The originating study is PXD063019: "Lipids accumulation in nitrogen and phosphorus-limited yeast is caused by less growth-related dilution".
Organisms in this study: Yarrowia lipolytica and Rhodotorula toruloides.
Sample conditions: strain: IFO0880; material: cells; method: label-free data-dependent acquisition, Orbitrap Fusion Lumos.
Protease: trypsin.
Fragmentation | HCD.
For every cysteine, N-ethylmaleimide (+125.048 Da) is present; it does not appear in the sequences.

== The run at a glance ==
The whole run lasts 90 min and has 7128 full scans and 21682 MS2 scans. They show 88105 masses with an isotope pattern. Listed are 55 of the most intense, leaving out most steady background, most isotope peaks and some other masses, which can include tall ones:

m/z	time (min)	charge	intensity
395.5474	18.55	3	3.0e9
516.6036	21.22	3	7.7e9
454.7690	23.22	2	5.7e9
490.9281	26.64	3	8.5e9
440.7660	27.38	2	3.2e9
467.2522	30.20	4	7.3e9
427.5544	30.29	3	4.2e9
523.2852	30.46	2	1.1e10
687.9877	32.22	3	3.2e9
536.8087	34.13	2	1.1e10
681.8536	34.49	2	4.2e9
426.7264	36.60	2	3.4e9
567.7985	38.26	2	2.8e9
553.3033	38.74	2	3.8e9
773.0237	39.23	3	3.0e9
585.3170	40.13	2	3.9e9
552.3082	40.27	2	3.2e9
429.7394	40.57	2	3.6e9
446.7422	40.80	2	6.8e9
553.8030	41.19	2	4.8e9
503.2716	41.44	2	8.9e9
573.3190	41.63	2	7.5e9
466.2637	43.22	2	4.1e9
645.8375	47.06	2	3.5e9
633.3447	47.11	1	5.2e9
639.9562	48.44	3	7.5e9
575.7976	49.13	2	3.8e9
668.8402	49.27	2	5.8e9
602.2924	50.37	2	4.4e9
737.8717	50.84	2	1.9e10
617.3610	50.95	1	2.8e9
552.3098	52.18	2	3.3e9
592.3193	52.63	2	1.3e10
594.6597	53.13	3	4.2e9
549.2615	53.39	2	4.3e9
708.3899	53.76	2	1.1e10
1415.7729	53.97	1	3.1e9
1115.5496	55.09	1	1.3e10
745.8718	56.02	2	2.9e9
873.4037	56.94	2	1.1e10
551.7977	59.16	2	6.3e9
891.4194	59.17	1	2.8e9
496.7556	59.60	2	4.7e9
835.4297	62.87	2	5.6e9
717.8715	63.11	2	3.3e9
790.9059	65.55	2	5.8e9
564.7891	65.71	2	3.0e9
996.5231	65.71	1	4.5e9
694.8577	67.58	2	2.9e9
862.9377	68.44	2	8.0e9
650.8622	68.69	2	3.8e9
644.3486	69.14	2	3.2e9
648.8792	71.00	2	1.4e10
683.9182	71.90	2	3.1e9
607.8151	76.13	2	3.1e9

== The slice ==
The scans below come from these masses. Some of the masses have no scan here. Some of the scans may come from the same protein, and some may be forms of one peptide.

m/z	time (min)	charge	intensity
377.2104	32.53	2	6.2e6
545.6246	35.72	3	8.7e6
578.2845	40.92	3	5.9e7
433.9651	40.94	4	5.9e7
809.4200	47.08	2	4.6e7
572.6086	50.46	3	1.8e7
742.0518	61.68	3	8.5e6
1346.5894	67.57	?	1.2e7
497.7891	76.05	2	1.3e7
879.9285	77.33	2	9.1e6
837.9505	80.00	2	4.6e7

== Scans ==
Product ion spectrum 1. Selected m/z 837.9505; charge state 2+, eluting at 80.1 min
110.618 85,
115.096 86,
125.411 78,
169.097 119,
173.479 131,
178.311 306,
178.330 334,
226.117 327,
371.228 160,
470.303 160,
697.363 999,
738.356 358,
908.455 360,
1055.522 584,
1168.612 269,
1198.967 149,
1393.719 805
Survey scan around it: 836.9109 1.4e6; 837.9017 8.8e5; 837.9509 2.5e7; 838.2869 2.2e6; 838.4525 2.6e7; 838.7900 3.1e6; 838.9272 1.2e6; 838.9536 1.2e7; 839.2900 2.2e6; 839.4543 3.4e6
Sequence: APLPQLFGLGYQQSR
Estimated probability: 90%
Peak identities:
169.097  b(2)
226.117  internal PQ
697.363  y(12)++
738.356  y(6)
908.455  y(8)
1055.522  y(9)
1168.612  y(10)
1393.719  y(12)

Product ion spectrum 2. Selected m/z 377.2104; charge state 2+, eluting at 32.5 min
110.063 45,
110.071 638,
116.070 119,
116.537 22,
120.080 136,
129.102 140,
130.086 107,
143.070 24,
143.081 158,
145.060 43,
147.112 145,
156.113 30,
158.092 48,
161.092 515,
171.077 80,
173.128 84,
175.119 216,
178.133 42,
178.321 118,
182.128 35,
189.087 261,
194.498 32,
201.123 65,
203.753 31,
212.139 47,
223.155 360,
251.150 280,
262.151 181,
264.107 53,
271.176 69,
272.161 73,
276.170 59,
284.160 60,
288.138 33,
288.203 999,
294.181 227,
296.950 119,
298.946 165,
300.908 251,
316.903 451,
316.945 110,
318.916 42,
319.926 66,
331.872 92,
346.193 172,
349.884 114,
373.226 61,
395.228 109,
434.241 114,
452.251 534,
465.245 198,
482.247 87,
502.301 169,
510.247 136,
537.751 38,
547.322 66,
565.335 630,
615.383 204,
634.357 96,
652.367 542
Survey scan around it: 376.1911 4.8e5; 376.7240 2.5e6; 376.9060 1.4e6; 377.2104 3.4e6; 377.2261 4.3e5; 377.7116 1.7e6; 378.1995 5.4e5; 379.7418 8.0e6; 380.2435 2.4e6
Sequence: TSLGTFK
Estimated probability: 98%
Peak identities:
120.080  immonium F
129.102  y(1)-H2O
130.086  y(1)-NH3
147.112  y(1)
161.092  a(2)
171.077  b(2)-H2O
189.087  b(2)
272.161  internal LGT
276.170  y(2)-H2O
284.160  b(3)-H2O
294.181  y(2)
395.228  y(3)
434.241  y(4)-H2O
452.251  y(4)
547.322  y(5)-H2O
565.335  y(5)
634.357  y(6)-H2O
652.367  y(6)

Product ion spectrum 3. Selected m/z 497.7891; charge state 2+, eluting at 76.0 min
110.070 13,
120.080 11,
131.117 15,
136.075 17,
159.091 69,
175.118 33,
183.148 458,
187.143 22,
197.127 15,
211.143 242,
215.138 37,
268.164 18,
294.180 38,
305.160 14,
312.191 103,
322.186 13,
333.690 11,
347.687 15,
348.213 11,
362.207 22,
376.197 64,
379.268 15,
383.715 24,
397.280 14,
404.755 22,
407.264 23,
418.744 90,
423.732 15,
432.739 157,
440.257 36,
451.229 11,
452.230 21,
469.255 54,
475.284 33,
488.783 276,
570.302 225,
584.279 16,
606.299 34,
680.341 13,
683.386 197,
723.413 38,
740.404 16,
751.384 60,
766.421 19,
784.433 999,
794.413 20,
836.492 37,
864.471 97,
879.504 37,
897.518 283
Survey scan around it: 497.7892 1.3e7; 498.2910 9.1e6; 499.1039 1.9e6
Sequence: PLTITFFR
Estimated probability: 99%
Peak identities:
120.080  immonium F
175.118  y(1)
183.148  a(2)
187.143  internal LT-CO
197.127  internal LT-H2O
211.143  b(2)
215.138  internal LT
294.180  b(3)-H2O
305.160  y(2)-NH3
312.191  b(3)
322.186  y(2)
362.207  internal ITF
383.715  y(6)-H2O++
407.264  b(4)-H2O
440.257  y(7)-H2O++
452.230  y(3)-NH3
469.255  y(3)
488.783  precursor-H2O++
570.302  y(4)
683.386  y(5)
766.421  y(6)-H2O
784.433  y(6)
879.504  y(7)-H2O
897.518  y(7)

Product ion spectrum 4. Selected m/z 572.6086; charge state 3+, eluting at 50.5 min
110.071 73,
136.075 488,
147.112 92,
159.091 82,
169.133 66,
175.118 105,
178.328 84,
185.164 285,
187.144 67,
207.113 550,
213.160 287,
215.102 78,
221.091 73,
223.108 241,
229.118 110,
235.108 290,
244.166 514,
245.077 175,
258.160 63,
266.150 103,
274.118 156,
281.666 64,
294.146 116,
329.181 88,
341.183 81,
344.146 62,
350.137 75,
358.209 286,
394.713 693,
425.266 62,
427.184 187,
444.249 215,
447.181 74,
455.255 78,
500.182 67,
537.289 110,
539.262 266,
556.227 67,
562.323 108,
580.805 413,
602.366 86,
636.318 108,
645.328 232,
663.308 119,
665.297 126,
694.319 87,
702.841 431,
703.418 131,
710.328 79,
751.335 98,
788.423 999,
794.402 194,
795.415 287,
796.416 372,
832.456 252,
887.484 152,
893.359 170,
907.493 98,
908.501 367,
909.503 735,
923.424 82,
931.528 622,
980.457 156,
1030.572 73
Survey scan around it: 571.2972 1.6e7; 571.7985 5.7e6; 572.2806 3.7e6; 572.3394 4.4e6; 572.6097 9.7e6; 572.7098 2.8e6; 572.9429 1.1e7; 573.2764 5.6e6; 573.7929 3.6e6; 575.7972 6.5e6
Sequence: [Gln->pyro-Glu]-QTVDESWVPEHHLR
Estimated probability: 99%
Peak identities:
110.071  immonium H
159.091  immonium W
175.118  y(1)
281.666  y(4)++
294.146  b(3)-H2O
344.146  internal VDE
394.713  y(6)++
425.266  y(3)
427.184  b(4)
444.249  y(7)++
537.289  y(8)++
556.227  b(5)
562.323  y(4)
580.805  y(9)++
636.318  y(10)-H2O++
645.328  y(10)++
694.319  y(11)-NH3++
702.841  y(11)++
788.423  y(6)
887.484  y(7)
Likely also present: IVVETVQSLR (2+), giving b(2) 213.160, y(5) 602.366, y(6) 703.418, y(7) 832.456, y(8) 931.528

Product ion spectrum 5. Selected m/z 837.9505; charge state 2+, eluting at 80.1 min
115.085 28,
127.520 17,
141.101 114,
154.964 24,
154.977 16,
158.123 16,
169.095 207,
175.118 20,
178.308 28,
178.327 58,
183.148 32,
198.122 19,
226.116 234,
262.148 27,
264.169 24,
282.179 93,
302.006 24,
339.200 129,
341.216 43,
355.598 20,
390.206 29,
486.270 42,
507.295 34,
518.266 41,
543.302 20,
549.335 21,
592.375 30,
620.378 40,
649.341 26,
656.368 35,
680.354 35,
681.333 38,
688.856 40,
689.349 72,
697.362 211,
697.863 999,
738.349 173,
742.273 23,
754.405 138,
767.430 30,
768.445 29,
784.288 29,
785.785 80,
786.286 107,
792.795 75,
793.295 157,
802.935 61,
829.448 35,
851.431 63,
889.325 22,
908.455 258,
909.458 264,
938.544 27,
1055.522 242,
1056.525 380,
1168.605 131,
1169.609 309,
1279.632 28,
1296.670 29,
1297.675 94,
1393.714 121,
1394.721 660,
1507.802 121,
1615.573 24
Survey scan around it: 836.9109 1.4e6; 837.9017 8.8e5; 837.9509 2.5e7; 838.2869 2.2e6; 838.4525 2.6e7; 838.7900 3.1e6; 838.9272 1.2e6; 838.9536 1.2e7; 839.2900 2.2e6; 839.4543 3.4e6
Same precursor as scan 1 and at about the same time. The peaks in common include that scan's b(2), y(6), y(8), y(9), y(10), y(12) and y(12)++.
Sequence: APLPQLFGLGYQQSR
Estimated probability: 99%
Peak identities:
141.101  a(2)
169.095  b(2)
175.118  y(1)
262.148  y(2)
264.169  b(3)-H2O
282.179  b(3)
339.200  internal LPQ
390.206  y(3)
486.270  internal PQLF
507.295  b(5)
518.266  y(4)
549.335  internal PLPQL
592.375  a(6)
620.378  b(6)
681.333  y(5)
688.856  y(12)-NH3++
697.362  y(12)++
738.349  y(6)
767.430  b(7)
851.431  y(7)
908.455  y(8)
909.458  y(8) M+1
1055.522  y(9)
1168.605  y(10)
1279.632  y(11)-NH3
1296.670  y(11)
1393.714  y(12)

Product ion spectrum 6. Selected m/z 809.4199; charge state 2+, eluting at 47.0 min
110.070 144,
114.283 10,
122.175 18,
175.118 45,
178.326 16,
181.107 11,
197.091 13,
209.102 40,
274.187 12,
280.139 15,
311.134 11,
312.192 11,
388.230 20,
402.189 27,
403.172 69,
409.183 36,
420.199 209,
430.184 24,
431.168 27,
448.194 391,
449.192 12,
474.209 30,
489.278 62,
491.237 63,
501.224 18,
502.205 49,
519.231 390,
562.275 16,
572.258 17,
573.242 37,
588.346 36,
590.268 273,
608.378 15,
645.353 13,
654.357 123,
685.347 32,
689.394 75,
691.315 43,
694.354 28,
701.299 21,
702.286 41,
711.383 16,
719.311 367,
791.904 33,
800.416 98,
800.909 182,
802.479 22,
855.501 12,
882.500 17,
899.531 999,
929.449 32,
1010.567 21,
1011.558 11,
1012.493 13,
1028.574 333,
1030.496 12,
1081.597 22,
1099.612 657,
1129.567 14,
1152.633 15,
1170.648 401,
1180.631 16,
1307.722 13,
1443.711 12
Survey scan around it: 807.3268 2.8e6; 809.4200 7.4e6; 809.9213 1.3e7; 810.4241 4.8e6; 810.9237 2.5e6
Sequence: VN[Ammonia-loss]NHAAEPITVTNVR
Estimated probability: 70%
Peak identities:
110.070  immonium H
175.118  y(1)
181.107  internal HA-CO
197.091  b(2)
209.102  internal HA
274.187  y(2)
280.139  internal HAA
311.134  b(3)
312.192  internal PIT
388.230  y(3)
409.183  internal HAAE
420.199  a(4)
430.184  b(4)-H2O
431.168  b(4)-NH3
448.194  b(4)
489.278  y(4)
491.237  a(5)
501.224  b(5)-H2O
502.205  b(5)-NH3
519.231  b(5)
562.275  a(6)
572.258  b(6)-H2O
573.242  b(6)-NH3
588.346  y(5)
590.268  b(6)
645.353  y(12)-H2O++
654.357  y(12)++
689.394  y(6)
691.315  a(7)
701.299  b(7)-H2O
702.286  b(7)-NH3
711.383  y(13)++
719.311  b(7)
800.416  precursor-H2O++
800.909  precursor-NH3++
802.479  y(7)
882.500  y(8)-NH3
899.531  y(8)
929.449  b(9)
1010.567  y(9)-H2O
1012.493  b(10)-H2O
1028.574  y(9)
1030.496  b(10)
1081.597  y(10)-H2O
1099.612  y(10)
1129.567  b(11)
1152.633  y(11)-H2O
1170.648  y(11)
1443.711  b(14)

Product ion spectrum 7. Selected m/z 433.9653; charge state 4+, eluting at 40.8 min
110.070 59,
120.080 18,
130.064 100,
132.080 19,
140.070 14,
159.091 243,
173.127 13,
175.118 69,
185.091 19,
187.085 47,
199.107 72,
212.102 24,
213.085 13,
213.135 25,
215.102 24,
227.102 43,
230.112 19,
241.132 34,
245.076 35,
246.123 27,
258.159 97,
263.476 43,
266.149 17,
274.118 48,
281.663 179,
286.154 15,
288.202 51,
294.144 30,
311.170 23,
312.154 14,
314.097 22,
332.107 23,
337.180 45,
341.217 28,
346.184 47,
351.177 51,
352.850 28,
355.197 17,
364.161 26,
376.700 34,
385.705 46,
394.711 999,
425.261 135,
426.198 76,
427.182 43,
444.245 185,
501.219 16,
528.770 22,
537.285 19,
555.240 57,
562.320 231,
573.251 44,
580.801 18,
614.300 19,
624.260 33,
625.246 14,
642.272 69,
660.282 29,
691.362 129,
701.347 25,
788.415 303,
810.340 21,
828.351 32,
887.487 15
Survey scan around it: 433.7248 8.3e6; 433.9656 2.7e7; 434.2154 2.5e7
Compared with scan 4, the neutral mass is about 17.03 Da heavier. Recurring here: scan 4's y(4), y(4)++, y(6), y(6)++, y(7), y(7)++, y(8)++ and y(9)++. Moved by the same mass: scan 4's b(5) to 573.251.
Sequence: QTVDESWVPEHHLR
Estimated probability: 99%
Peak identities:
110.070  immonium H
159.091  immonium W
175.118  y(1)
199.107  internal PE-CO
212.102  b(2)-H2O
213.085  b(2)-NH3
213.135  y(3)++
215.102  internal VD
227.102  internal PE
230.112  b(2)
245.076  internal DE
246.123  internal SW-CO
258.159  internal WV-CO
263.476  y(6)+++
274.118  internal SW
281.663  y(4)++
286.154  internal WV
288.202  y(2)
311.170  b(3)-H2O
312.154  b(3)-NH3
314.097  internal DES-H2O
332.107  internal DES
337.180  y(5)-H2O++
346.184  y(5)++
364.161  internal PEH
385.705  y(6)-H2O++
394.711  y(6)++
425.261  y(3)
426.198  b(4)-H2O
427.182  b(4)-NH3
444.245  y(7)++
501.219  internal PEHH
528.770  y(8)-NH3++
537.285  y(8)++
555.240  b(5)-H2O
562.320  y(4)
573.251  b(5)
580.801  y(9)++
614.300  internal PEHHL
642.272  b(6)-H2O
660.282  b(6)
691.362  y(5)
788.415  y(6)
828.351  b(7)-H2O
887.487  y(7)

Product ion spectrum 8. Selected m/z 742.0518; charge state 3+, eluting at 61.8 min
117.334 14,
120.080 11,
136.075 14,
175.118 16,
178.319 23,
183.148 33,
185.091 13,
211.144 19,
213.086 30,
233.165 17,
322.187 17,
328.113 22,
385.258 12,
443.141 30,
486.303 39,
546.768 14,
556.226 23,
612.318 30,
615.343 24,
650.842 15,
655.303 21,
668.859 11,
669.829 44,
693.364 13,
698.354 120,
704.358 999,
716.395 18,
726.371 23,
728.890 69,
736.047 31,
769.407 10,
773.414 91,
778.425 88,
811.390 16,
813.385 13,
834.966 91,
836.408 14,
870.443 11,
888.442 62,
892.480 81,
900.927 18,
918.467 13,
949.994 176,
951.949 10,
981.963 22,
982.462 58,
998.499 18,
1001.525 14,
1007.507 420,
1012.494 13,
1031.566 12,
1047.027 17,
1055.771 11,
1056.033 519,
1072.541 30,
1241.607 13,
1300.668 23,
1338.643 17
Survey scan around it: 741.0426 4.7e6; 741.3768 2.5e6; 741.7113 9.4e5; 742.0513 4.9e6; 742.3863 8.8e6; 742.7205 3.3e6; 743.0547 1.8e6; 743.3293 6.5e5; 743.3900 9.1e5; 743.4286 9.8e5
Sequence: IPDDDLVRPTTLDGTETPIR
Estimated probability: 99%
Peak identities:
175.118  y(1)
183.148  a(2)
185.091  internal PD-CO
211.144  b(2)
213.086  internal PD
328.113  internal PDD
385.258  y(3)
443.141  internal PDDD
486.303  y(4)
556.226  b(5)
612.318  b(11)++
615.343  y(5)
650.842  y(12)++
668.859  b(12)++
704.358  y(19)+++
716.395  y(6)
726.371  b(13)++
728.890  y(13)++
736.047  precursor-H2O+++
773.414  y(7)
778.425  y(14)++
834.966  y(15)++
888.442  y(8)
892.480  y(16)++
949.994  y(17)++
998.499  y(18)-H2O++
1001.525  y(9)
1007.507  y(18)++
1047.027  y(19)-H2O++
1056.033  y(19)++
1300.668  y(12)

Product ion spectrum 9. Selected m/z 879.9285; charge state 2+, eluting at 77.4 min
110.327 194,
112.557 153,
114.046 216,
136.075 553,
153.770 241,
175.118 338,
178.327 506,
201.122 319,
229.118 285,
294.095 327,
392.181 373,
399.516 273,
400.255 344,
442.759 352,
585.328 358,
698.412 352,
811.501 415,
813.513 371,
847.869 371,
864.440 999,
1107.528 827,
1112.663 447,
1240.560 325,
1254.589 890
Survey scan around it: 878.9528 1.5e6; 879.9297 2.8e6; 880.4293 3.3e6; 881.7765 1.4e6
Sequence: EVYLFDQPYQGIMR
Estimated probability: 90%
Peak identities:
136.075  immonium Y
175.118  y(1)
201.122  a(2)
229.118  b(2)
392.181  b(3)
864.440  y(7)
1107.528  y(9)
1254.589  y(10)

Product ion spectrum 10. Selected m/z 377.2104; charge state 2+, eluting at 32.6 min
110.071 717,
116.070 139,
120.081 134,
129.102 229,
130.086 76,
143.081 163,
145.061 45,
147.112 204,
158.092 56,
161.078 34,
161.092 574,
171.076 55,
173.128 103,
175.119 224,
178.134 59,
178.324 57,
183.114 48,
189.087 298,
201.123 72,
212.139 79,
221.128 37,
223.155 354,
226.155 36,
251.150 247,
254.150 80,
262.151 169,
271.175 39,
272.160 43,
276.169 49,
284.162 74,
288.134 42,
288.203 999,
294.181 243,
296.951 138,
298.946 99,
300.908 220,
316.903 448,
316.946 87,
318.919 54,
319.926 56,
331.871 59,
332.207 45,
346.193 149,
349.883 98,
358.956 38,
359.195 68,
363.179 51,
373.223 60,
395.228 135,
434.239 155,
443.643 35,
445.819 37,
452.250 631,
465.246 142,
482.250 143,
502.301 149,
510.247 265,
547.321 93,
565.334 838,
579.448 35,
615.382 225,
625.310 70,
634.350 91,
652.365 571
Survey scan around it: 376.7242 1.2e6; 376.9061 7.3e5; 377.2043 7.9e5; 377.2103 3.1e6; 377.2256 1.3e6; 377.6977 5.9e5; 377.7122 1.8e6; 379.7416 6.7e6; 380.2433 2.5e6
Same precursor as scan 2 and at about the same time. Recurring here: scan 2's b(2), y(1), y(2), y(3), y(4), y(5) and y(6).
Sequence: TSLGTFK
Estimated probability: 98%
Peak identities:
120.081  immonium F
129.102  y(1)-H2O
130.086  y(1)-NH3
147.112  y(1)
161.092  a(2)
171.076  b(2)-H2O
189.087  b(2)
254.150  internal LGT-H2O
272.160  internal LGT
276.169  y(2)-H2O
284.162  b(3)-H2O
294.181  y(2)
359.195  b(4)
395.228  y(3)
434.239  y(4)-H2O
452.250  y(4)
547.321  y(5)-H2O
565.334  y(5)
634.350  y(6)-H2O
652.365  y(6)

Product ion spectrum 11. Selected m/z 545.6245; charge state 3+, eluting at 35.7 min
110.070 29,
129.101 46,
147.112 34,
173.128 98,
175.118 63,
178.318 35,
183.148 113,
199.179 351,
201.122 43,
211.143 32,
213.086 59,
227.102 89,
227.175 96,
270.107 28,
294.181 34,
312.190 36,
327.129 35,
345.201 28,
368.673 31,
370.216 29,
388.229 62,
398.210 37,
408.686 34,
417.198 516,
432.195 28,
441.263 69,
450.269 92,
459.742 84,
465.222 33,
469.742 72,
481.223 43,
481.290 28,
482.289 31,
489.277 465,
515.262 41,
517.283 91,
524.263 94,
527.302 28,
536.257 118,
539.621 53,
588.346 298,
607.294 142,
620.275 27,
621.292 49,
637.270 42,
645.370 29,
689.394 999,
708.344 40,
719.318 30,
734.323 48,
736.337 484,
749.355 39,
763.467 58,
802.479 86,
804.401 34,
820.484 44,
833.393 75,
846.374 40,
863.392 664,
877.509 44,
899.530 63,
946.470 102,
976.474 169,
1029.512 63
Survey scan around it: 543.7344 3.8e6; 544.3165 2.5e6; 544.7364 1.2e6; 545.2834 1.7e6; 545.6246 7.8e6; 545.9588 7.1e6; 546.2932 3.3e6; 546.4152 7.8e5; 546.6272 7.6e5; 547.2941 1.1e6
Sequence: VNNHAAEPITVTNVR
Estimated probability: 99%
Peak identities:
110.070  immonium H
173.128  internal TV-CO
175.118  y(1)
183.148  internal PI-CO
201.122  internal TV
211.143  internal PI
227.102  internal EP
294.181  internal PIT-H2O
312.190  internal PIT
345.201  y(6)++
368.673  b(7)++
370.216  y(3)-H2O
388.229  y(3)
408.686  b(8)-NH3++
417.198  b(8)++
441.263  y(8)-H2O++
450.269  y(8)++
465.222  b(4)
489.277  y(4)
515.262  b(10)-H2O++
524.263  b(10)++
536.257  b(5)
539.621  precursor-H2O+++
588.346  y(5)
607.294  b(6)
689.394  y(6)
708.344  a(7)
736.337  b(7)
802.479  y(7)
833.393  b(8)
899.530  y(8)
946.470  b(9)
1029.512  b(10)-H2O

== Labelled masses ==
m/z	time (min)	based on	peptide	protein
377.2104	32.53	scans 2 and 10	TSLGTFK	Glucosidase 2 subunit beta (A0A0K3CMZ7)
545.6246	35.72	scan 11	VNNHAAEPITVTNVR	BY PROTMAP: gi|472581179|gb|EMS18928.1| signal sequence receptor alpha chain [Rhodosporidium toruloides NP11] gi|647402825|emb|CDR49026.1| RHTO0S22e01552g1_1 [Rhodosporidium toruloides] (A0A0K3CMZ9)
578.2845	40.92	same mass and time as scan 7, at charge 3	QTVDESWVPEHHLR	BY PROTMAP: gi|472581179|gb|EMS18928.1| signal sequence receptor alpha chain [Rhodosporidium toruloides NP11] gi|647402825|emb|CDR49026.1| RHTO0S22e01552g1_1 [Rhodosporidium toruloides] (A0A0K3CMZ9)
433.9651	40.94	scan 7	QTVDESWVPEHHLR	BY PROTMAP: gi|472581179|gb|EMS18928.1| signal sequence receptor alpha chain [Rhodosporidium toruloides NP11] gi|647402825|emb|CDR49026.1| RHTO0S22e01552g1_1 [Rhodosporidium toruloides] (A0A0K3CMZ9)
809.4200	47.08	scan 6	VN[Ammonia-loss]NHAAEPITVTNVR (uncertain)	BY PROTMAP: gi|472581179|gb|EMS18928.1| signal sequence receptor alpha chain [Rhodosporidium toruloides NP11] gi|647402825|emb|CDR49026.1| RHTO0S22e01552g1_1 [Rhodosporidium toruloides] (A0A0K3CMZ9), if the peptide is right
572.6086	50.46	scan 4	[Gln->pyro-Glu]-QTVDESWVPEHHLR	BY PROTMAP: gi|472581179|gb|EMS18928.1| signal sequence receptor alpha chain [Rhodosporidium toruloides NP11] gi|647402825|emb|CDR49026.1| RHTO0S22e01552g1_1 [Rhodosporidium toruloides] (A0A0K3CMZ9)
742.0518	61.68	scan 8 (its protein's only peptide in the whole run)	IPDDDLVRPTTLDGTETPIR	Arrestin-like N-terminal domain-containing protein (A0A2T0AH72) (rests on one peptide)
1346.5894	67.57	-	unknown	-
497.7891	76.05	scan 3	PLTITFFR	Glucosidase 2 subunit beta (A0A0K3CMZ7)
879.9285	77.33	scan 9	EVYLFDQPYQGIMR	Glucosidase 2 subunit beta (A0A0K3CMZ7)
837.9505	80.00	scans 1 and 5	APLPQLFGLGYQQSR	Glucosidase 2 subunit beta (A0A0K3CMZ7)

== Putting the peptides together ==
- Scans 1, 2, 3, 5, 9 and 10: 4 peptides of Glucosidase 2 subunit beta (FGENESH: predicted gene_12.93, A0A0K3CMZ7). These scans cover residues 173-180, 415-429, 715-728 and 1409-1415 of its 1499 residues.
- Scans 4, 7 and 11: 2 peptides of BY PROTMAP: gi|472581179|gb|EMS18928.1| signal sequence receptor alpha chain [Rhodosporidium toruloides NP11] gi|647402825|emb|CDR49026.1| RHTO0S22e01552g1_1 [Rhodosporidium toruloides] (FGENESH: predicted gene_15.151, A0A0K3CMZ9). These scans cover residues 54-68 and 210-223 of its 253 residues. Scan 6 may belong here too.